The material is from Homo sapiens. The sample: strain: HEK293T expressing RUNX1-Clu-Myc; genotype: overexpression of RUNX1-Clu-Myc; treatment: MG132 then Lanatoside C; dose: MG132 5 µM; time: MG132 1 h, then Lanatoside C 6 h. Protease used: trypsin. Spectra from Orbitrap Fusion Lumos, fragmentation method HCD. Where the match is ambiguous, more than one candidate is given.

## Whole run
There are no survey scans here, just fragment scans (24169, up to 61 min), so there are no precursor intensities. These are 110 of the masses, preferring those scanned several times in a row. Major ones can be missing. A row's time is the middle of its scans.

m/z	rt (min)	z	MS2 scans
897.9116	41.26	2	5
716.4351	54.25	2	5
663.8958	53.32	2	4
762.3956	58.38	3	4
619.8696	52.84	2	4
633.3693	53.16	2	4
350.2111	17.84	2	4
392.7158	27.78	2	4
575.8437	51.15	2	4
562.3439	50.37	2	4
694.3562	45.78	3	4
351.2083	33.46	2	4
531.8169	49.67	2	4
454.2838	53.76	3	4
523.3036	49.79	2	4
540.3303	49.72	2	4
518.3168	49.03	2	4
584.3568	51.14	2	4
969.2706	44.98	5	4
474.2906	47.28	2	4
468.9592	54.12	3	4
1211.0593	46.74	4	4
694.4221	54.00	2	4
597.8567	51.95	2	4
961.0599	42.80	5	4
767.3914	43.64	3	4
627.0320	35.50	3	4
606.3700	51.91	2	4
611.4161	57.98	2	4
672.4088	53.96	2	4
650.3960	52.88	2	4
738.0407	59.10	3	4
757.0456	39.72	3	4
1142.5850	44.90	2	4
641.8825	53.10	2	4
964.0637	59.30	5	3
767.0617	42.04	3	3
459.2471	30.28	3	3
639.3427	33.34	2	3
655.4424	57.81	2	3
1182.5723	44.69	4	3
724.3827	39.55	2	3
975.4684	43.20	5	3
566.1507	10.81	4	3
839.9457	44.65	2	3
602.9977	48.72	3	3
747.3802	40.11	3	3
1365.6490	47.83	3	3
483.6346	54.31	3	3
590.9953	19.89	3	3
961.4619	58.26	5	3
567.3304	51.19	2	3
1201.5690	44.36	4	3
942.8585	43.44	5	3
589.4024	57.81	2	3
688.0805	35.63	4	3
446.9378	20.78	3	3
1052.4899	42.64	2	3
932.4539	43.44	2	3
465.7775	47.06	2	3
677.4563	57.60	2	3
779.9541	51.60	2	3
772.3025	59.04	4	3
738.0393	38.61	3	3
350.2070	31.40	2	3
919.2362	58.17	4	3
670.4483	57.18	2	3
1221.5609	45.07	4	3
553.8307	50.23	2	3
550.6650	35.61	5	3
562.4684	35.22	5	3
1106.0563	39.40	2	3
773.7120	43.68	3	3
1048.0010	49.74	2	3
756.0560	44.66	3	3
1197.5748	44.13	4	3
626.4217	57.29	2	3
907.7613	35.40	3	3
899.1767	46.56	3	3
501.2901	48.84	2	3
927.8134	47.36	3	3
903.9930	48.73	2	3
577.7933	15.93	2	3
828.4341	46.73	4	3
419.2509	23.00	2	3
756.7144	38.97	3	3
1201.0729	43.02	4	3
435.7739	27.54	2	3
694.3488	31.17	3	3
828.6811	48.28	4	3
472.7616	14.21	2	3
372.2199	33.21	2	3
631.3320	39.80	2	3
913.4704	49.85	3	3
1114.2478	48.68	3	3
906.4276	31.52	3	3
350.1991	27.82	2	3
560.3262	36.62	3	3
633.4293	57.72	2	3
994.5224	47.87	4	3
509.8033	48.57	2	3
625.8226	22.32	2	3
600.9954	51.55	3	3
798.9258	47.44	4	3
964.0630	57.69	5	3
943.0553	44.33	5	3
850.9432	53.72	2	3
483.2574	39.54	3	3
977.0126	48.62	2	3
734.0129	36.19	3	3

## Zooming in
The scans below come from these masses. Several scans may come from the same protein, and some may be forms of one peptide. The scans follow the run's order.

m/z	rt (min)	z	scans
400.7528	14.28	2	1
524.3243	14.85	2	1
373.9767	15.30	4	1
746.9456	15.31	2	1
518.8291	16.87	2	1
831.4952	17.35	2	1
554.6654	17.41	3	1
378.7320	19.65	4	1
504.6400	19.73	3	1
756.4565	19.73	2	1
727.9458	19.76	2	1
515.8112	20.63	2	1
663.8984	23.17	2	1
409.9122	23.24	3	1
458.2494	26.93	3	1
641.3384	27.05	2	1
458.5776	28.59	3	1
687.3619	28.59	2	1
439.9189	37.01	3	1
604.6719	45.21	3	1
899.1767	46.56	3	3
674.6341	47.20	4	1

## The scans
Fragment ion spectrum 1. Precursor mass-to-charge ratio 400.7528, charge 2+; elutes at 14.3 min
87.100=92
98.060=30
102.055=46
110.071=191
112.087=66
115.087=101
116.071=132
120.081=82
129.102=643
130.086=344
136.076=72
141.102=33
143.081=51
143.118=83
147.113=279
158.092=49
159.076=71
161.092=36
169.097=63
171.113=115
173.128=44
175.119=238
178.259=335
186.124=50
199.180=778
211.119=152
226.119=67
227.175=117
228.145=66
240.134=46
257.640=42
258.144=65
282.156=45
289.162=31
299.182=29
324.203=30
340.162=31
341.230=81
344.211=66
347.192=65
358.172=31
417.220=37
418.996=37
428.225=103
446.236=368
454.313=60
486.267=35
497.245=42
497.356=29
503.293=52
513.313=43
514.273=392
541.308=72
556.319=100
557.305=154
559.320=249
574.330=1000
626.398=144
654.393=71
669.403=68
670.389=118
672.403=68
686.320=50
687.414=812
Ion assignments: 147.113 (y1+ +K), 347.192 (y3+ +AE), 503.293 (y4+ +R), 574.330 (y5+ +A), 687.414 (y6+ +L), 344.211 (y6++), 227.175 (b2+ +LL), 454.313 (b4+ +AR), 654.393 (b6+ +AE), 129.102 (y1-H2O+), 130.086 (y1-NH3+), 258.144 (y2-H2O+), 486.267 (y4-NH3+), 556.319 (y5-H2O+), 557.305 (y5-NH3+), 669.403 (y6-H2O+), 670.389 (y6-NH3+), 199.180 (a2+), 626.398 (a6+), 228.145 (int. AR), 299.182 (int. ARA), 341.230 (int. LAR), 428.225 (int. ARAE), 102.055 (imm E), 112.087 (imm R-NH3)
Possible identities:
  LLARAEK (confidence 99%)
Protein: Large ribosomal subunit protein eL8 (RPL7A, P62424)

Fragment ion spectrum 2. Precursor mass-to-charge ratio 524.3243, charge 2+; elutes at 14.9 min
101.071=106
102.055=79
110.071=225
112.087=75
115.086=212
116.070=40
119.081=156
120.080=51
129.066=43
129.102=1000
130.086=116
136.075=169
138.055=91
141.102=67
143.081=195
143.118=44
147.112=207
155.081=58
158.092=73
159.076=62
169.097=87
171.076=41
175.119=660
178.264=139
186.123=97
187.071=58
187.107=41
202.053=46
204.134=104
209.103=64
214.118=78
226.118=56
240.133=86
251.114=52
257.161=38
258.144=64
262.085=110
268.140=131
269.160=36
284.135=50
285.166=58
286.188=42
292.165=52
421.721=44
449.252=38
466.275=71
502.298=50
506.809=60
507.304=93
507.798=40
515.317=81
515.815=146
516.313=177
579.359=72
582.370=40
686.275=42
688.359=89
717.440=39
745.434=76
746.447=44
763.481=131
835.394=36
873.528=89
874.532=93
Ion assignments: 175.119 (y1+ +R), 466.275 (y3+ +YK), 579.359 (y4+ +L), 763.481 (y6+ +AI), 285.166 (b2+ +QR), 582.370 (b5+ +AIL), 745.434 (b6+ +Y), 873.528 (b7+ +K), 158.092 (y1-NH3+), 286.188 (y2-NH3+), 449.252 (y3-NH3+), 746.447 (y6-NH3+), 268.140 (b2-NH3+), 101.071 (a1+), 717.440 (a6+), 515.317 (p-H2O++), 515.815 (p-NH3++), 112.087 (imm R-NH3), 136.075 (imm Y), 516.313 (p-NH3++ M+1), 874.532 (b7+ M+1)
Possible identities:
  QRAILYKR (confidence 99%)
Protein: Large ribosomal subunit protein eL8 (RPL7A, P62424)

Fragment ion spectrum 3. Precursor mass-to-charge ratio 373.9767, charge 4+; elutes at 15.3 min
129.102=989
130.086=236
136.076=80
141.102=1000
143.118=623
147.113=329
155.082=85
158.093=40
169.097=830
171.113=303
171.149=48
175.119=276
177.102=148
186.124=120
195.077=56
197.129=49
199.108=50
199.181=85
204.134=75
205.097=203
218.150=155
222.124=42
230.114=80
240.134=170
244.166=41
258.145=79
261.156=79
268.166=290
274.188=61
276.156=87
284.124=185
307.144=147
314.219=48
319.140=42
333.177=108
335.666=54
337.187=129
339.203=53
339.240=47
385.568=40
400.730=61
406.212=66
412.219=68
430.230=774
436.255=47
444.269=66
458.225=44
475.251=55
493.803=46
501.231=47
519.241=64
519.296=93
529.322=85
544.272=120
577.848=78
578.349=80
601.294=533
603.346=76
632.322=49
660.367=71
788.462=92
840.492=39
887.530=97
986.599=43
Ion assignments: 147.113 (y1+ +K), 218.150 (y2+ +A), 475.251 (y4+ +QE), 603.346 (y5+ +K), 788.462 (y6+ +K(cam)), 887.530 (y7+ +V), 444.269 (y7++), 986.599 (y8+ +V), 493.803 (y8++), 529.322 (y9++ +A), 577.848 (y10++ +P), 385.568 (y10+++), 171.113 (b2+ +VA), 268.166 (b3+ +P), 339.203 (b4+ +A), 436.255 (b5+ +P), 129.102 (y1-H2O+), 130.086 (y1-NH3+), 458.225 (y4-NH3+), 143.118 (a2+), 240.134 (int. APA), 337.187 (int. APAP), 578.349 (y10++ M+1)
Possible identities:
  VAPAPAVVK(cam)KQEAK (confidence 35%)
  VAPAPAVVKK(cam)QEAK (confidence 35%)
Same sequence; the site is what is uncertain.
Protein: Large ribosomal subunit protein eL8 (RPL7A, P62424), if the peptide is right

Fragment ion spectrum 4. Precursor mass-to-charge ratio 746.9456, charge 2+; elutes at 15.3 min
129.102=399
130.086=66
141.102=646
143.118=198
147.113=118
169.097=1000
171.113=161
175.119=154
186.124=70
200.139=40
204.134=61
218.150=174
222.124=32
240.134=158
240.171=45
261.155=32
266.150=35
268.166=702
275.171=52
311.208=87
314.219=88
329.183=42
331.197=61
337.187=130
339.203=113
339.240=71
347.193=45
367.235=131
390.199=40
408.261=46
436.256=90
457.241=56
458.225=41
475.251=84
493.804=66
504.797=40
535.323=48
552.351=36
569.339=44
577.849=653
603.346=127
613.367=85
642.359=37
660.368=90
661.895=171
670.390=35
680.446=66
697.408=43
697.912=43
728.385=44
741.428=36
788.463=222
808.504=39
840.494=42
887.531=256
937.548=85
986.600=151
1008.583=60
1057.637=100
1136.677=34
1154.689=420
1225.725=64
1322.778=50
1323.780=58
Ion assignments: 147.113 (y1+ +K), 218.150 (y2+ +A), 347.193 (y3+ +E), 475.251 (y4+ +Q), 660.368 (y5+ +K(cam)), 788.463 (y6+ +K), 887.531 (y7+ +V), 986.600 (y8+ +V), 493.804 (y8++), 1057.637 (y9+ +A), 1154.689 (y10+ +P), 577.849 (y10++), 1225.725 (y11+ +A), 613.367 (y11++), 1322.778 (y12+ +P), 661.895 (y12++), 697.408 (y13++ +A), 171.113 (b2+ +VA), 268.166 (b3+ +P), 339.203 (b4+ +A), 436.256 (b5+ +P), 129.102 (y1-H2O+), 130.086 (y1-NH3+), 200.139 (y2-H2O+), 329.183 (y3-H2O+), 457.241 (y4-H2O+), 458.225 (y4-NH3+), 642.359 (y5-H2O+), 1136.677 (y10-H2O+), 569.339 (y10-NH3++), 408.261 (b9-H2O++), 143.118 (a2+), 240.171 (a3+), 311.208 (a4+), 141.102 (int. AP-CO), 169.097 (int. AP), 240.134 (int. APA), 266.150 (int. PAP), 314.219 (int. KK(cam)), 337.187 (int. APAP), 367.235 (int. PAVV), 535.323 (int. PAPAVV), 680.446 (int. PAVVKK(cam)), 697.912 (y13++ M+1), 1323.780 (y12+ M+1)
Possible identities:
  VAPAPAVVKK(cam)QEAK (confidence 55%)
  VAPAPAVVK(cam)KQEAK (confidence 20%)
Same sequence; the site is what is uncertain.
Protein: Large ribosomal subunit protein eL8 (RPL7A, P62424), if the peptide is right

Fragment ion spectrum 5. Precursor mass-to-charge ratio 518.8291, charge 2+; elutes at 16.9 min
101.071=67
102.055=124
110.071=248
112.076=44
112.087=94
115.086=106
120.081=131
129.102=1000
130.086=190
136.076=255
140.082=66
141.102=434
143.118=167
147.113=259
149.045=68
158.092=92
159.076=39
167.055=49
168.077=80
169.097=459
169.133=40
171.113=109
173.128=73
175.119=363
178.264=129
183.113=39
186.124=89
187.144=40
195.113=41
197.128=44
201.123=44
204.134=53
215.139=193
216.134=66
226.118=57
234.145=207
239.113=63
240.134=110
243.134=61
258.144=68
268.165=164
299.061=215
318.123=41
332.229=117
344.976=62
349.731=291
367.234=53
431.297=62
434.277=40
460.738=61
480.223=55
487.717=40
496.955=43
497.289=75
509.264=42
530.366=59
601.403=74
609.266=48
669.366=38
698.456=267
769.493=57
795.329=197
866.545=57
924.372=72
Ion assignments: 147.113 (y1+ +K), 332.229 (y2+ +K(cam)), 431.297 (y3+ +V), 530.366 (y4+ +V), 601.403 (y5+ +A), 698.456 (y6+ +P), 349.731 (y6++), 769.493 (y7+ +A), 866.545 (y8+ +P), 171.113 (b2+ +VA), 268.165 (b3+ +P), 129.102 (y1-H2O+), 130.086 (y1-NH3+), 143.118 (a2+), 240.134 (int. APA), 367.234 (int. PAVV)
Possible identities:
  VAPAPAVVK(cam)K (confidence 75%)
Protein: Large ribosomal subunit protein eL8 (RPL7A, P62424), if the peptide is right

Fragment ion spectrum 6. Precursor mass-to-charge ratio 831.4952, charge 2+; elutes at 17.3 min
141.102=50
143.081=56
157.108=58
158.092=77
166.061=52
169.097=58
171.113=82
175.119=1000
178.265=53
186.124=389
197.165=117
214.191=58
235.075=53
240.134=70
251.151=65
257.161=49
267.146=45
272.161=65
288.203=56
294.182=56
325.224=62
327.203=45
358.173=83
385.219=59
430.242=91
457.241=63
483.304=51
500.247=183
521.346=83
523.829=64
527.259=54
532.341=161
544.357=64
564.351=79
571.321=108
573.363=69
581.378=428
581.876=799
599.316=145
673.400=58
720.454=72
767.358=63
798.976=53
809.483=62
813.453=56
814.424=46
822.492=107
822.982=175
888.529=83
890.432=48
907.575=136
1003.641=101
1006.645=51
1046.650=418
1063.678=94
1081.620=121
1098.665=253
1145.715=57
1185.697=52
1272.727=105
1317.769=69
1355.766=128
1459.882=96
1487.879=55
Ion assignments: 175.119 (y1+ +R), 288.203 (y2+ +L), 581.378 (y5+ +PPV), 1063.678 (y9+), 532.341 (y9++), 581.876 (y10++ +V), 143.081 (b2+ +AA), 385.219 (b5+ +GKG), 500.247 (b6+ +D), 599.316 (b7+ +V), 1081.620 (b11+), 1487.879 (b15+), 157.108 (y1-H2O+), 158.092 (y1-NH3+), 564.351 (y5-NH3+), 720.454 (y6-NH3+), 1046.650 (y9-NH3+), 523.829 (y9-NH3++), 1145.715 (y10-NH3+), 573.363 (y10-NH3++), 1317.769 (y12-NH3+), 571.321 (a7+), 1459.882 (a15+), 822.492 (p-H2O++), 822.982 (p-NH3++), 186.124 (int. GK), 257.161 (int. AGK), 294.182 (int. PPV), 327.203 (int. PTK), 358.173 (int. GKGD), 483.304 (int. PTKR)
Possible identities:
  AAGKGDVPTKRPPVLR (confidence 90%)
Protein: Large ribosomal subunit protein eL8 (RPL7A, P62424)

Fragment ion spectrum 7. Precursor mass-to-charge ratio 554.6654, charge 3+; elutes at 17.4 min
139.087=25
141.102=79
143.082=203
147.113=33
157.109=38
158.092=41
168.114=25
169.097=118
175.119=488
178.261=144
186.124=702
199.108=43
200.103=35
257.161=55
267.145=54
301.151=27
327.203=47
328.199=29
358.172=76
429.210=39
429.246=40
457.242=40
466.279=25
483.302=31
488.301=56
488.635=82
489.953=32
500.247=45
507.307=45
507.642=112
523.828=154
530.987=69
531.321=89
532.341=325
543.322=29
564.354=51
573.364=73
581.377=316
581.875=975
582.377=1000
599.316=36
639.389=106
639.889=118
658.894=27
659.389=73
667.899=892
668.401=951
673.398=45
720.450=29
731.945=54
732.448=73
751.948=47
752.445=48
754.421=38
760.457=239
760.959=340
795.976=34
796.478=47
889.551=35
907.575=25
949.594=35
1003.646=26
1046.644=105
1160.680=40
The same neutral mass as scan 6, in a different charge state and at about the same time. The peaks in common include scan 6's b2+, b6+, b7+, y1+, y5+, y9++ and y10++.
Ion assignments: 175.119 (y1+ +R), 581.377 (y5+), 532.341 (y9++), 581.875 (y10++ +V), 639.389 (y11++ +D), 667.899 (y12++ +G), 731.945 (y13++ +K), 488.301 (y13+++), 760.457 (y14++ +G), 507.307 (y14+++), 795.976 (y15++ +A), 530.987 (y15+++), 143.082 (b2+ +AA), 200.103 (b3+ +G), 328.199 (b4+ +K), 500.247 (b6+ +GD), 599.316 (b7+ +V), 157.109 (y1-H2O+), 158.092 (y1-NH3+), 564.354 (y5-NH3+), 720.450 (y6-NH3+), 949.594 (y8-NH3+), 1046.644 (y9-NH3+), 523.828 (y9-NH3++), 573.364 (y10-NH3++), 658.894 (y12-H2O++), 659.389 (y12-NH3++), 751.948 (y14-NH3++), 186.124 (int. GK), 199.108 (int. PT), 257.161 (int. AGK), 301.151 (int. KGD), 327.203 (int. PTK), 358.172 (int. GKGD), 483.302 (int. PTKR), 488.635 (y13+++ M+1), 531.321 (y15+++ M+1), 582.377 (y10++ M+1), 639.889 (y11++ M+1), 668.401 (y12++ M+1), 732.448 (y13++ M+1), 752.445 (y14-NH3++ M+1), 760.959 (y14++ M+1), 796.478 (y15++ M+1)
Possible identities:
  AAGKGDVPTKRPPVLR (confidence 99%)
Protein: Large ribosomal subunit protein eL8 (RPL7A, P62424)

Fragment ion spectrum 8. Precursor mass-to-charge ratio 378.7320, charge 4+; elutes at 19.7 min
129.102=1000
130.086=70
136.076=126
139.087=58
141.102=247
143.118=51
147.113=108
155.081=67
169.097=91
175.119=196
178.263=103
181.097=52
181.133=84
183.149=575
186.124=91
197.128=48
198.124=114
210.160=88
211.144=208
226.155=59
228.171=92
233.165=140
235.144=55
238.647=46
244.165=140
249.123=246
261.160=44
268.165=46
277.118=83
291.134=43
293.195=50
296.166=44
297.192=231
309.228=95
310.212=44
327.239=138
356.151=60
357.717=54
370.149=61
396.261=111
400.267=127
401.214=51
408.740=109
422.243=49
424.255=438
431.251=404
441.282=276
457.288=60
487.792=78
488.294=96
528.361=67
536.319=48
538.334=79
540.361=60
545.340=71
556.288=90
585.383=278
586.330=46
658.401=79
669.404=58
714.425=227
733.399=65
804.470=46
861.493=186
Ion assignments: 147.113 (y1+ +K), 244.165 (y2+ +P), 400.267 (y3+ +R), 585.383 (y4+ +K(cam)), 293.195 (y4++), 714.425 (y5+ +E), 357.717 (y5++), 861.493 (y6+ +F), 431.251 (y6++), 487.792 (y7++ +L), 536.319 (y8++ +P), 228.171 (b2+ +KV), 327.239 (b3+ +V), 441.282 (b4+ +N), 538.334 (b5+ +P), 129.102 (y1-H2O+), 130.086 (y1-NH3+), 226.155 (y2-H2O+), 422.243 (y6-H2O++), 210.160 (b2-H2O+), 211.144 (b2-NH3+), 309.228 (b3-H2O+), 310.212 (b3-NH3+), 424.255 (b4-NH3+), 261.160 (b5-NH3++), 488.294 (y7++ M+1)
Possible identities:
  KVVNPLFEK(cam)RPK (confidence 75%)
Protein: Large ribosomal subunit protein eL8 (RPL7A, P62424), if the peptide is right

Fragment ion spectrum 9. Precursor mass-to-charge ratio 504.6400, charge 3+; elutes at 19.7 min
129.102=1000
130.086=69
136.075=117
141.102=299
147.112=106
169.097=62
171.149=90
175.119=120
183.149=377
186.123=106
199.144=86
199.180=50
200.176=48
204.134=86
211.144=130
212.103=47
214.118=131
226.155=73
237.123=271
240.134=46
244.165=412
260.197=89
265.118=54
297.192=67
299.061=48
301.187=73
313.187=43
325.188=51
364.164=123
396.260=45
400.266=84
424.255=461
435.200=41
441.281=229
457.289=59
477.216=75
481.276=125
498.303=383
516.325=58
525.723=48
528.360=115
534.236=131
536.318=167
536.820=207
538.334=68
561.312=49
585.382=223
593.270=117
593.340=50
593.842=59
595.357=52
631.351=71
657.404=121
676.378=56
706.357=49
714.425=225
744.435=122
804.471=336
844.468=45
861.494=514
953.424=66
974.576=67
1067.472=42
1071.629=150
Ion assignments: 147.112 (y1+ +K), 244.165 (y2+ +P), 400.266 (y3+ +R), 585.382 (y4+ +K(cam)), 714.425 (y5+ +E), 861.494 (y6+ +F), 974.576 (y7+ +L), 1071.629 (y8+ +P), 536.318 (y8++), 593.340 (y9++ +N), 441.281 (b4+), 538.334 (b5+ +P), 129.102 (y1-H2O+), 130.086 (y1-NH3+), 226.155 (y2-H2O+), 844.468 (y6-NH3+), 211.144 (b2-NH3+), 424.255 (b4-NH3+), 200.176 (a2+), 313.187 (int. VVN), 325.188 (int. NPL), 536.820 (y8++ M+1), 593.842 (y9++ M+1)
Possible identities:
  KVVNPLFEK(cam)RPK (confidence 65%)
  KVVNPLFE(cam)KRPK (confidence 5%)
Same sequence; the site is what is uncertain.
Protein: Large ribosomal subunit protein eL8 (RPL7A, P62424), if the peptide is right

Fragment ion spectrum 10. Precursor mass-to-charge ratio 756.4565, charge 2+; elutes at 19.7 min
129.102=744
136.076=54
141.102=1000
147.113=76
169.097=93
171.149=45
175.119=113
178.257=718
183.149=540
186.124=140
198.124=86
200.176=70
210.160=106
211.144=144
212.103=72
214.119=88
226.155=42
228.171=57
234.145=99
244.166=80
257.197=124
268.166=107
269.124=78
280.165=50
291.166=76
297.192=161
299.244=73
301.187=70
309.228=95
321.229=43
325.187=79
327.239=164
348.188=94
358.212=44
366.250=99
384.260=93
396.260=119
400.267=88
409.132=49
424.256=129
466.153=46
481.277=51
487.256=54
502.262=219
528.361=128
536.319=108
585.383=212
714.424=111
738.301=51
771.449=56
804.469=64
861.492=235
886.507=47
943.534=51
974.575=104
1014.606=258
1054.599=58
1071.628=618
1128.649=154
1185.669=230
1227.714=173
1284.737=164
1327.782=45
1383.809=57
Ion assignments: 147.113 (y1+ +K), 244.166 (y2+ +P), 400.267 (y3+ +R), 585.383 (y4+ +K(cam)), 714.424 (y5+ +E), 861.492 (y6+ +F), 974.575 (y7+ +L), 1071.628 (y8+ +P), 536.319 (y8++), 1185.669 (y9+ +N), 1284.737 (y10+ +V), 1383.809 (y11+ +V), 228.171 (b2+ +KV), 327.239 (b3+ +V), 129.102 (y1-H2O+), 226.155 (y2-H2O+), 1054.599 (y8-NH3+), 210.160 (b2-H2O+), 211.144 (b2-NH3+), 309.228 (b3-H2O+), 424.256 (b4-NH3+), 200.176 (a2+), 299.244 (a3+), 325.187 (int. NPL), 358.212 (int. PLF), 487.256 (int. PLFE)
Possible identities:
  KVVNPLFEK(cam)RPK (confidence 60%)
  KVVNPLFE(cam)KRPK (confidence 10%)
Same sequence; the site is what is uncertain.
Protein: Large ribosomal subunit protein eL8 (RPL7A, P62424), if the peptide is right

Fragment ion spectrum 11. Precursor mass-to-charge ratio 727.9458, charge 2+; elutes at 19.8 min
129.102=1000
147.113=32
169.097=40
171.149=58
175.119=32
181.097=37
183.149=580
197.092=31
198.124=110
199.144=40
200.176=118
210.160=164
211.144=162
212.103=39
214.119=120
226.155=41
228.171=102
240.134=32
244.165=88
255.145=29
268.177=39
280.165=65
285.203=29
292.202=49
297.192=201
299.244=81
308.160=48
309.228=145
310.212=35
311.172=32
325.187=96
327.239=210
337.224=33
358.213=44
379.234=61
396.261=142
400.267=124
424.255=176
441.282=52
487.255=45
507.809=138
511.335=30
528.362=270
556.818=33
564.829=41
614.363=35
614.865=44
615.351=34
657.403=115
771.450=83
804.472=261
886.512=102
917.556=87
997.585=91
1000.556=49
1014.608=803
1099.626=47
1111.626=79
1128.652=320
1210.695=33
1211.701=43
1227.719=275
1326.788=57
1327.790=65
Ion assignments: 147.113 (y1+ +K), 244.165 (y2+ +P), 400.267 (y3+ +R), 528.362 (y4+ +K), 657.403 (y5+ +E), 804.472 (y6+ +F), 917.556 (y7+ +L), 1014.608 (y8+ +P), 507.809 (y8++), 1128.652 (y9+ +N), 564.829 (y9++), 1227.719 (y10+ +V), 614.363 (y10++), 1326.788 (y11+ +V), 228.171 (b2+ +KV), 327.239 (b3+ +V), 441.282 (b4+ +N), 129.102 (y1-H2O+), 226.155 (y2-H2O+), 511.335 (y4-NH3+), 997.585 (y8-NH3+), 1111.626 (y9-NH3+), 1210.695 (y10-NH3+), 210.160 (b2-H2O+), 211.144 (b2-NH3+), 309.228 (b3-H2O+), 310.212 (b3-NH3+), 424.255 (b4-NH3+), 200.176 (a2+), 299.244 (a3+), 171.149 (int. VV-CO), 199.144 (int. VV), 212.103 (int. NP), 214.119 (int. VN), 285.203 (int. KR), 311.172 (int. VNP), 325.187 (int. NPL), 358.213 (int. PLF), 487.255 (int. PLFE), 615.351 (int. PLFEK), 771.450 (int. PLFEKR), 614.865 (y10++ M+1), 1211.701 (y10-NH3+ M+1), 1327.790 (y11+ M+1)
Possible identities:
  KVVNPLFEKRPK (confidence 99%)
Protein: Large ribosomal subunit protein eL8 (RPL7A, P62424)

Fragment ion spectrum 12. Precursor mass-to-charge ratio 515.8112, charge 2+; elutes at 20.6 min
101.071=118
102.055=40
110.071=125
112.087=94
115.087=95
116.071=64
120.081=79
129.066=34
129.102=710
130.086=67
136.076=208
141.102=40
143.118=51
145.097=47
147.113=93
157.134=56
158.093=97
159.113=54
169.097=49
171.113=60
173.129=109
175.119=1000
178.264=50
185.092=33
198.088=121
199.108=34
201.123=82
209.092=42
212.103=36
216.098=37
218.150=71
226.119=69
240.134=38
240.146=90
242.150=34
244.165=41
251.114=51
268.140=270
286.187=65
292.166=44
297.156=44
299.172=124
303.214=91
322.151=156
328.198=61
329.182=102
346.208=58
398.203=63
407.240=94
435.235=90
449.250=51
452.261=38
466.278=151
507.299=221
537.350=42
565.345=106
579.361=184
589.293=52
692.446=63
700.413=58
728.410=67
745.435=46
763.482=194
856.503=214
Relative to scan 2, the neutral mass is about 17.03 Da lighter. The peaks in common include that scan's y1+, y3+, y4+ and y6+. Shifted by that mass: that scan's b2+ to 268.140, b5+ to 565.345, b6+ to 728.410, b7+ to 856.503.
Ion assignments: 175.119 (y1+ +R), 303.214 (y2+ +K), 466.278 (y3+ +Y), 579.361 (y4+ +L), 692.446 (y5+ +I), 763.482 (y6+ +A), 268.140 (b2+ +(pyro)-QR), 452.261 (b4+ +AI), 565.345 (b5+ +L), 728.410 (b6+ +Y), 856.503 (b7+ +K), 158.093 (y1-NH3+), 286.187 (y2-NH3+), 449.250 (y3-NH3+), 251.114 (b2-NH3+), 322.151 (b3-NH3+), 435.235 (b4-NH3+), 240.146 (a2+), 537.350 (a5+), 700.413 (a6+), 507.299 (p-NH3++), 292.166 (int. YK), 101.071 (imm Q), 112.087 (imm R-NH3), 136.076 (imm Y)
Possible identities:
  (pyro)-QRAILYKR (confidence 99%)
Protein: Large ribosomal subunit protein eL8 (RPL7A, P62424)

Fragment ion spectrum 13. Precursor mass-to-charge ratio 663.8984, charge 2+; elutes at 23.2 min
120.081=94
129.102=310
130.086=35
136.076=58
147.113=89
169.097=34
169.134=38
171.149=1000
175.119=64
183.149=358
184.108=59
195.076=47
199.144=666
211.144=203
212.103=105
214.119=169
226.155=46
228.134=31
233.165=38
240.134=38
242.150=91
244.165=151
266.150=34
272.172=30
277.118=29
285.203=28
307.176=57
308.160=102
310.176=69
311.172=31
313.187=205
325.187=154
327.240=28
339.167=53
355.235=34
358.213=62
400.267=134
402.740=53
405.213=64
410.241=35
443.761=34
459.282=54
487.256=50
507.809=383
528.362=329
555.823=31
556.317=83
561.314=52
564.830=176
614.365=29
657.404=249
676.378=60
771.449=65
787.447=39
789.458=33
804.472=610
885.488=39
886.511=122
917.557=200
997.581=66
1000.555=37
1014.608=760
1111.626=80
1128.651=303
Against scan 11, the neutral mass is about 128.09 Da lighter. The peaks in common include that scan's y5+, y6+, y7+, y8+, y8++, y9+, y9++ and y10++. Shifted by that mass: scan 11's b3+ to 199.144 (b2+ here), b4+ to 313.187 (b3+ here).
Ion assignments: 147.113 (y1+ +K), 244.165 (y2+ +P), 400.267 (y3+ +R), 528.362 (y4+ +K), 657.404 (y5+ +E), 804.472 (y6+ +F), 402.740 (y6++), 917.557 (y7+ +L), 459.282 (y7++), 1014.608 (y8+ +P), 507.809 (y8++), 1128.651 (y9+ +N), 564.830 (y9++), 614.365 (y10++ +V), 199.144 (b2+ +VV), 313.187 (b3+ +N), 410.241 (b4+ +P), 129.102 (y1-H2O+), 130.086 (y1-NH3+), 226.155 (y2-H2O+), 787.447 (y6-NH3+), 997.581 (y8-NH3+), 1111.626 (y9-NH3+), 555.823 (y9-H2O++), 556.317 (y9-NH3++), 171.149 (a2+), 183.149 (int. PL-CO), 184.108 (int. NP-CO), 211.144 (int. PL), 212.103 (int. NP), 214.119 (int. VN), 277.118 (int. FE), 285.203 (int. KR), 311.172 (int. VNP), 325.187 (int. NPL), 358.213 (int. PLF), 405.213 (int. FEK), 487.256 (int. PLFE), 561.314 (int. FEKR), 771.449 (int. PLFEKR), 120.081 (imm F)
Possible identities:
  VVNPLFEKRPK (confidence 99%)
Protein: Large ribosomal subunit protein eL8 (RPL7A, P62424)

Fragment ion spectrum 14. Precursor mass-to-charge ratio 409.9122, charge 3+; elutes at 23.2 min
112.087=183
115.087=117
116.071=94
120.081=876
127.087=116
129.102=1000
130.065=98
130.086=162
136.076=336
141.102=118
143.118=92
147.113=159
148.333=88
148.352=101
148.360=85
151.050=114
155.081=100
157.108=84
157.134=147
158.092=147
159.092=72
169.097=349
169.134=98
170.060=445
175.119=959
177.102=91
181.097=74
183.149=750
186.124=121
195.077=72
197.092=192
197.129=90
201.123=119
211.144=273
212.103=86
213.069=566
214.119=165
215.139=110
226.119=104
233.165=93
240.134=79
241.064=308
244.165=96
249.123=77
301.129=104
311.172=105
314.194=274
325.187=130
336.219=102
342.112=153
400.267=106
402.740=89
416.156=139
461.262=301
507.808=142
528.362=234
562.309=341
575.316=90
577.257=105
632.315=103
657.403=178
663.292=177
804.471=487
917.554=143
Relative to scan 13, this peptide measures about 99.07 Da lighter. The peaks in common include scan 13's y2+, y3+, y4+, y5+, y6+, y6++, y7+ and y8++. Moved by the same mass: scan 13's b3+ to 214.119 (b2+ here), b4+ to 311.172 (b3+ here).
Ion assignments: 147.113 (y1+ +K), 244.165 (y2+ +P), 400.267 (y3+ +R), 528.362 (y4+ +K), 657.403 (y5+ +E), 804.471 (y6+ +F), 402.740 (y6++), 917.554 (y7+ +L), 507.808 (y8++ +P), 214.119 (b2+ +VN), 311.172 (b3+ +P), 129.102 (y1-H2O+), 130.086 (y1-NH3+), 197.092 (b2-NH3+), 186.124 (a2+), 325.187 (int. NPL), 112.087 (imm R-NH3), 120.081 (imm F)
Possible identities:
  VNPLFEKRPK (confidence 99%)
Protein: Large ribosomal subunit protein eL8 (RPL7A, P62424)

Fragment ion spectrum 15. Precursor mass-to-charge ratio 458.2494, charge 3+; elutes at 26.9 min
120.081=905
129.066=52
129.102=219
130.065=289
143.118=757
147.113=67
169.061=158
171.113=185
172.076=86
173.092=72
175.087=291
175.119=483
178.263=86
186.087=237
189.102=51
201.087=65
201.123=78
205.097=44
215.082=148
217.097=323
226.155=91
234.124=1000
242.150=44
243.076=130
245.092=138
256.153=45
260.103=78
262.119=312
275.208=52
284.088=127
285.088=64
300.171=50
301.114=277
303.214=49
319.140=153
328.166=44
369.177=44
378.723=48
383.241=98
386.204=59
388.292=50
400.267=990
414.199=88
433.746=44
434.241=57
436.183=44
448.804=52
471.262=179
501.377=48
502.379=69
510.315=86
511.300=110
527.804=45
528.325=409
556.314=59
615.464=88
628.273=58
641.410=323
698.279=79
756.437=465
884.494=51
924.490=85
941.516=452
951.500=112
Ion assignments: 175.119 (y1+ +R), 303.214 (y2+ +K), 400.267 (y3+ +P), 528.325 (y4+ +Q), 641.410 (y5+ +I), 756.437 (y6+ +D), 378.723 (y6++), 884.494 (y7+ +Q), 941.516 (y8+ +G), 471.262 (y8++), 527.804 (y9++ +I), 556.314 (y10++ +G), 262.119 (b2+ +NF), 319.140 (b3+ +G), 383.241 (y3-NH3+), 510.315 (y4-H2O+), 511.300 (y4-NH3+), 256.153 (y4-NH3++), 433.746 (y7-H2O++), 434.241 (y7-NH3++), 924.490 (y8-NH3+), 245.092 (b2-NH3+), 234.124 (a2+), 143.118 (int. GI-CO), 171.113 (int. GI), 186.087 (int. GQ), 205.097 (int. FG), 226.155 (int. PK), 242.150 (int. IQ), 301.114 (int. GQD), 414.199 (int. IGQD), 120.081 (imm F)
Possible identities:
  NFGIGQDIQPKR (confidence 99%)
Protein: Large ribosomal subunit protein eL8 (RPL7A, P62424)

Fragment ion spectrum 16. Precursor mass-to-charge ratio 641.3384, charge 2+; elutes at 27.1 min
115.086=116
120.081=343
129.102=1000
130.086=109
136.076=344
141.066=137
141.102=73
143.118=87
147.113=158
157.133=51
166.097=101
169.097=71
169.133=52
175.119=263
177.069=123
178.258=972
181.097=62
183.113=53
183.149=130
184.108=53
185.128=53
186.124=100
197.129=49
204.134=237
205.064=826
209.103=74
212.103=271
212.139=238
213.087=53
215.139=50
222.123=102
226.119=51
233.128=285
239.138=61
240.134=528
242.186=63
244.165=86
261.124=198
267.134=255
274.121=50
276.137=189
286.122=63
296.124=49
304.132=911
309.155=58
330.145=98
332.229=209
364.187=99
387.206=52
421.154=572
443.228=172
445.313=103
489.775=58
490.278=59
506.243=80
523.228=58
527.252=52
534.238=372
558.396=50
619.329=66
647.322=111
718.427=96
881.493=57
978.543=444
Ion assignments: 147.113 (y1+ +K), 204.134 (y2+ +G), 332.229 (y3+ +K), 445.313 (y4+ +I), 558.396 (y5+ +I), 718.427 (y6+ +C(cam)), 881.493 (y7+ +Y), 978.543 (y8+ +P), 489.775 (y8++), 205.064 (b2+ +M(ox)G), 304.132 (b3+ +V), 129.102 (y1-H2O+), 130.086 (y1-NH3+), 186.124 (y2-H2O+), 141.066 (b2-CH4SO+), 240.134 (b3-CH4SO+), 286.122 (b3-H2O+), 177.069 (a2+), 276.137 (a3+), 387.206 (int. C(cam)II), 421.154 (int. PYC(cam)), 534.238 (int. PYC(cam)I), 647.322 (int. PYC(cam)II), 136.076 (imm Y), 490.278 (y8++ M+1)
Possible identities:
  M(ox)GVPYC(cam)IIKGK (confidence 99%)
Protein: Large ribosomal subunit protein eL8 (RPL7A, P62424)

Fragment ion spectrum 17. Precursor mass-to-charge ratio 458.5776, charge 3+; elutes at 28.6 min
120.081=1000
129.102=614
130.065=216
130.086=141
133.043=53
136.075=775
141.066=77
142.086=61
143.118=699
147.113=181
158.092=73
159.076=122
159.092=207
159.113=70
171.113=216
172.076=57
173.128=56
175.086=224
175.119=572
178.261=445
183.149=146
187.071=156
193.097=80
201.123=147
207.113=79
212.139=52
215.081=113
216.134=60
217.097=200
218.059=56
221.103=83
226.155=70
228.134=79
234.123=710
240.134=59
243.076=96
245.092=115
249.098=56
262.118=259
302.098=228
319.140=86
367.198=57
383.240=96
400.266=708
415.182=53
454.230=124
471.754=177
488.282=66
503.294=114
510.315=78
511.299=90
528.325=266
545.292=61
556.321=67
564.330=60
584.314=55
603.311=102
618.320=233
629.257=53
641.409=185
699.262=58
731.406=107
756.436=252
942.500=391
Against scan 15, the neutral mass is about 0.98 Da heavier. Recurring here: scan 15's b2+, b3+, y1+, y3+, y4+, y5+ and y6+. Shifted by that mass, divided by the ion's charge: scan 15's y8+ to 942.500, y8++ to 471.754.
Ion assignments: 175.119 (y1+ +R), 400.266 (y3+ +PK), 528.325 (y4+ +Q), 641.409 (y5+ +I), 756.436 (y6+ +D), 942.500 (y8+ +GQ(deam)), 471.754 (y8++), 262.118 (b2+ +NF), 319.140 (b3+ +G), 158.092 (y1-NH3+), 383.240 (y3-NH3+), 510.315 (y4-H2O+), 511.299 (y4-NH3+), 245.092 (b2-NH3+), 234.123 (a2+), 143.118 (int. GI-CO), 159.076 (int. GQ(deam)-CO), 171.113 (int. GI), 187.071 (int. GQ(deam)), 226.155 (int. PK), 228.134 (int. GIG), 302.098 (int. GQ(deam)D), 415.182 (int. IGQ(deam)D), 454.230 (int. DIQP), 120.081 (imm F)
Possible identities:
  NFGIGQ(deam)DIQPKR (confidence 98%)
Protein: Large ribosomal subunit protein eL8 (RPL7A, P62424)

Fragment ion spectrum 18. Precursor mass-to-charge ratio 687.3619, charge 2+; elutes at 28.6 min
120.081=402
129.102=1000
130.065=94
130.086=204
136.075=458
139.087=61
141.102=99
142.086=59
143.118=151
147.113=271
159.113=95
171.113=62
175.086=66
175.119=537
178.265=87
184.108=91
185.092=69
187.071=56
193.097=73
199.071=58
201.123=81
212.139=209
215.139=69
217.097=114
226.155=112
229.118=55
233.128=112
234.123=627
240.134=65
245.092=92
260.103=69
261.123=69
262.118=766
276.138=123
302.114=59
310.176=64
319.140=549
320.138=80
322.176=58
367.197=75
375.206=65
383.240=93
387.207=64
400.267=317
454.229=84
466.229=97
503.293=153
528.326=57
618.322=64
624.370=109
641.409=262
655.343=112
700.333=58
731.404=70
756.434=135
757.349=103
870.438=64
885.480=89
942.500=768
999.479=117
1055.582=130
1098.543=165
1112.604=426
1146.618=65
Same neutral mass as scan 17, in a different charge state and at about the same time. The peaks in common include that scan's b2+, b3+, y1+, y3+, y4+, y5+, y6+ and y8+.
Ion assignments: 175.119 (y1+ +R), 400.267 (y3+ +PK), 528.326 (y4+ +Q), 641.409 (y5+ +I), 756.434 (y6+ +D), 885.480 (y7+ +Q(deam)), 942.500 (y8+ +G), 1055.582 (y9+ +I), 1112.604 (y10+ +G), 262.118 (b2+ +NF), 319.140 (b3+ +G), 383.240 (y3-NH3+), 245.092 (b2-NH3+), 302.114 (b3-NH3+), 234.123 (a2+), 143.118 (int. GI-CO), 171.113 (int. GI), 187.071 (int. GQ(deam)), 201.123 (int. DI-CO), 226.155 (int. PK), 229.118 (int. DI), 454.229 (int. DIQP), 120.081 (imm F)
Possible identities:
  NFGIGQ(deam)DIQPKR (confidence 99%)
Protein: Large ribosomal subunit protein eL8 (RPL7A, P62424)

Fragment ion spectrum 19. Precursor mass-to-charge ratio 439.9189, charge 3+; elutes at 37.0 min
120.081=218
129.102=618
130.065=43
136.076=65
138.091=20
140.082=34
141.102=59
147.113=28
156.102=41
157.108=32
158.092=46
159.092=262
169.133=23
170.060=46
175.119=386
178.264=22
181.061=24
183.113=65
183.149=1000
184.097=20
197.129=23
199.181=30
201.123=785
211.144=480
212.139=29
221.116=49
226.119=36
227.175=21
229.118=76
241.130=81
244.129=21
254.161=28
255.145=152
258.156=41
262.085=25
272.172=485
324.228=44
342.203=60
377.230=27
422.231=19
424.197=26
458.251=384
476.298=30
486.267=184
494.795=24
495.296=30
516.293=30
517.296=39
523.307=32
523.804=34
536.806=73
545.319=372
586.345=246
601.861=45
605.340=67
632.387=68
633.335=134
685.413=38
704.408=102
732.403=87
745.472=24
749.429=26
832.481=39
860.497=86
Ion assignments: 175.119 (y1+ +R), 272.172 (y2+ +P), 458.251 (y3+ +W), 586.345 (y4+ +K), 685.413 (y5+ +V), 832.481 (y6+ +F), 494.795 (y7++ +R), 545.319 (y8++ +T), 601.861 (y9++ +L), 229.118 (b2+ +DL), 486.267 (b4+ +TR), 633.335 (b5+ +F), 732.403 (b6+ +V), 860.497 (b7+ +K), 157.108 (y1-H2O+), 158.092 (y1-NH3+), 254.161 (y2-H2O+), 255.145 (y2-NH3+), 221.116 (y3-NH3++), 536.806 (y8-NH3++), 201.123 (a2+), 605.340 (a5+), 704.408 (a6+), 258.156 (int. TR), 120.081 (imm F), 159.092 (imm W)
Possible identities:
  DLTRFVKWPR (confidence 99%)
Protein: Large ribosomal subunit protein eL8 (RPL7A, P62424)

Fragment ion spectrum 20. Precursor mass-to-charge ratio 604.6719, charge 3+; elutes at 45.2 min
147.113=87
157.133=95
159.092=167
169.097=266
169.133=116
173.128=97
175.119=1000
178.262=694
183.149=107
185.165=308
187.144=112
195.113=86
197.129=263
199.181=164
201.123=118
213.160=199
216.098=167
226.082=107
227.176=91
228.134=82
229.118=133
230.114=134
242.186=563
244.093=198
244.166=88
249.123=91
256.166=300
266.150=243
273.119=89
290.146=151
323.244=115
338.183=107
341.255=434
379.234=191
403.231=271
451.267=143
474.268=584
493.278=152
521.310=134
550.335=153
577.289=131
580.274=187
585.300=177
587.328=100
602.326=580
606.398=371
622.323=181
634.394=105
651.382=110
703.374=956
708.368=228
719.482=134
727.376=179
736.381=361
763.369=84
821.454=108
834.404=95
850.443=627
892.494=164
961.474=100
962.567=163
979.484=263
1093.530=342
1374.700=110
Ion assignments: 175.119 (y1+ +R), 290.146 (y2+ +D), 403.231 (y3+ +L), 474.268 (y4+ +A), 602.326 (y5+ +Q), 703.374 (y6+ +T), 850.443 (y7+ +F), 979.484 (y8+ +Q(deam)), 1093.530 (y9+ +N), 1374.700 (y12+ +PAI), 736.381 (y13++ +P), 242.186 (b2+ +LK), 341.255 (b3+ +V), 606.398 (b6+ +PPA), 719.482 (b7+ +I), 962.567 (b9+ +NQ(deam)), 273.119 (y2-NH3+), 585.300 (y5-NH3+), 961.474 (y8-H2O+), 727.376 (y13-H2O++), 323.244 (b3-H2O+), 169.097 (int. PA), 169.133 (int. VP-CO), 195.113 (int. PP), 197.129 (int. VP), 201.123 (int. LD-CO), 216.098 (int. NQ(deam)-CO), 228.134 (int. IN), 229.118 (int. LD), 230.114 (int. TQ), 244.093 (int. NQ(deam)), 249.123 (int. FT), 266.150 (int. PPA), 379.234 (int. PPAI), 493.278 (int. PPAIN), 622.323 (int. PPAINQ(deam))
Possible identities:
  LKVPPAINQ(deam)FTQALDR (confidence 90%)
  LKVPPAIN(deam)QFTQALDR (confidence 10%)
Same sequence; the site is what is uncertain.
Protein: Large ribosomal subunit protein eL8 (RPL7A, P62424)

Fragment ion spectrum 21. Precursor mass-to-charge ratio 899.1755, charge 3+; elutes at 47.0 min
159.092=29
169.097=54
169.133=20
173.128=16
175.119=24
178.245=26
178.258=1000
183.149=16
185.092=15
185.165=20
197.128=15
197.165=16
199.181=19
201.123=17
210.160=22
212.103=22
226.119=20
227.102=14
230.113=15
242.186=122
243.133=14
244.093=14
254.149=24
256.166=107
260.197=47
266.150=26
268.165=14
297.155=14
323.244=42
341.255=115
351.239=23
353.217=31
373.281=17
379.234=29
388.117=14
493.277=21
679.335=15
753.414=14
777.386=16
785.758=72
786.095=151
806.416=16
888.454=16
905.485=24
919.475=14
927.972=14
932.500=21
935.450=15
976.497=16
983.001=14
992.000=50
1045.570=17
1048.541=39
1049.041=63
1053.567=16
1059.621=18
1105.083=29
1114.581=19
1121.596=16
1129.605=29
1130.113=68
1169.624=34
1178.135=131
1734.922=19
Ion assignments: 260.197 (y2+ +LK), 373.281 (y3+ +L), 1059.621 (y9+), 1734.922 (y15+), 1045.570 (y18++ +INQ), 1129.605 (y20++ +PA), 1178.135 (y21++ +P), 785.758 (y21+++), 242.186 (b2+ +LK), 341.255 (b3+ +V), 1169.624 (y21-NH3++), 323.244 (b3-H2O+), 351.239 (b7-H2O++), 266.150 (int. PPA), 379.234 (int. PPAI), 493.277 (int. PPAIN), 786.095 (y21+++ M+1), 1130.113 (y20++ M+1)
Possible identities:
  LKVPPAINQFTQALDRQTATQ(deam)LLK (confidence 40%)
  LKVPPAINQFTQALDRQ(deam)TATQLLK (confidence 35%)
Same sequence; the site is what is uncertain.
Protein: Large ribosomal subunit protein eL8 (RPL7A, P62424), if the peptide is right

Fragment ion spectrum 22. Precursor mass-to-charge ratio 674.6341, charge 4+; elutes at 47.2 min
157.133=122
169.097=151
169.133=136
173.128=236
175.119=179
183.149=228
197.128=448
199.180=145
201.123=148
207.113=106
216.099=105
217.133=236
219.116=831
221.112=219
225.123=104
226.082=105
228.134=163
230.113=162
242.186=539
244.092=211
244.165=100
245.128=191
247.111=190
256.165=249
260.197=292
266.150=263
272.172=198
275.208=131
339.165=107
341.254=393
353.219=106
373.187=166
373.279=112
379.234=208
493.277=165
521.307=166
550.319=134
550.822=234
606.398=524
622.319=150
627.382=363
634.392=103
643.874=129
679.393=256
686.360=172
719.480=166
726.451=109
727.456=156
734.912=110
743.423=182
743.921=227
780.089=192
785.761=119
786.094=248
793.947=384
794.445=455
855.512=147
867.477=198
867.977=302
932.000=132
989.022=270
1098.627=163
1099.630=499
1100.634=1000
Compared with scan 20, the neutral mass is about 883.51 Da heavier. The peaks in common include scan 20's b2+, b3+, b6+ and b7+.
Ion assignments: 260.197 (y2+ +LK), 373.279 (y3+ +L), 643.874 (y11++), 679.393 (y12++ +A), 743.423 (y13++ +Q), 793.947 (y14++ +T), 867.477 (y15++ +F), 932.000 (y16++ +Q(deam)), 989.022 (y17++ +N), 785.761 (y21+++), 242.186 (b2+ +LK), 341.254 (b3+ +V), 606.398 (b6+ +PPA), 719.480 (b7+ +I), 521.307 (y9-NH3++), 734.912 (y13-NH3++), 266.150 (int. PPA), 379.234 (int. PPAI), 493.277 (int. PPAIN), 622.319 (int. PPAINQ(deam)), 743.921 (y13++ M+1), 786.094 (y21+++ M+1), 794.445 (y14++ M+1), 867.977 (y15++ M+1)
Possible identities:
  LKVPPAINQ(deam)FTQALDRQTATQLLK (confidence 75%)
  LKVPPAIN(deam)QFTQALDRQTATQLLK (confidence 15%)
  LKVPPAINQFTQ(deam)ALDRQTATQLLK (confidence 5%)
Same sequence; the site is what is uncertain.
Protein: Large ribosomal subunit protein eL8 (RPL7A, P62424)

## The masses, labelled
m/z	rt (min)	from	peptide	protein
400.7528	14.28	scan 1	LLARAEK	RPL7A
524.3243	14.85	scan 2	QRAILYKR	RPL7A
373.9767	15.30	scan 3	VAPAPAVVK(cam)KQEAK (only a guess)	RPL7A, if the peptide is right
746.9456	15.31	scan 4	VAPAPAVVKK(cam)QEAK (uncertain)	RPL7A, if the peptide is right
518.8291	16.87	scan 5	VAPAPAVVK(cam)K (uncertain)	RPL7A, if the peptide is right
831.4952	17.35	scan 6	AAGKGDVPTKRPPVLR	RPL7A
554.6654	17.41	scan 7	AAGKGDVPTKRPPVLR	RPL7A
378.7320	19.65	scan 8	KVVNPLFEK(cam)RPK (uncertain)	RPL7A, if the peptide is right
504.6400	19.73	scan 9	KVVNPLFEK(cam)RPK (uncertain)	RPL7A, if the peptide is right
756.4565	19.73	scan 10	KVVNPLFEK(cam)RPK (uncertain)	RPL7A, if the peptide is right
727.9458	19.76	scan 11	KVVNPLFEKRPK	RPL7A
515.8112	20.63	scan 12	(pyro)-QRAILYKR	RPL7A
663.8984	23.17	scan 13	VVNPLFEKRPK	RPL7A
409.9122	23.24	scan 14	VNPLFEKRPK	RPL7A
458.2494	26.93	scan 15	NFGIGQDIQPKR	RPL7A
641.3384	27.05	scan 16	M(ox)GVPYC(cam)IIKGK	RPL7A
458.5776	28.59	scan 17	NFGIGQ(deam)DIQPKR	RPL7A
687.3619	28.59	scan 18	NFGIGQ(deam)DIQPKR	RPL7A
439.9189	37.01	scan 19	DLTRFVKWPR	RPL7A
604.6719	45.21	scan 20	LKVPPAINQ(deam)FTQALDR (site uncertain)	RPL7A
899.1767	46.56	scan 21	LKVPPAINQFTQALDRQTATQ(deam)LLK (only a guess)	RPL7A, if the peptide is right
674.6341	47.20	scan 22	LKVPPAINQ(deam)FTQALDRQTATQLLK (site uncertain)	RPL7A

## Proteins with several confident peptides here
- Scans 1, 2, 6, 7, 11, 12, 13, 14, 15, 16, 17, 18, 19, 20 and 22: 11 peptides of Large ribosomal subunit protein eL8 (RPL7A, P62424). These scans cover residues 26-59, 66-97, 114-120, 122-137 and 177-187 of its 266 residues. Scans 3, 4, 5, 8, 9, 10 and 21 may belong here too.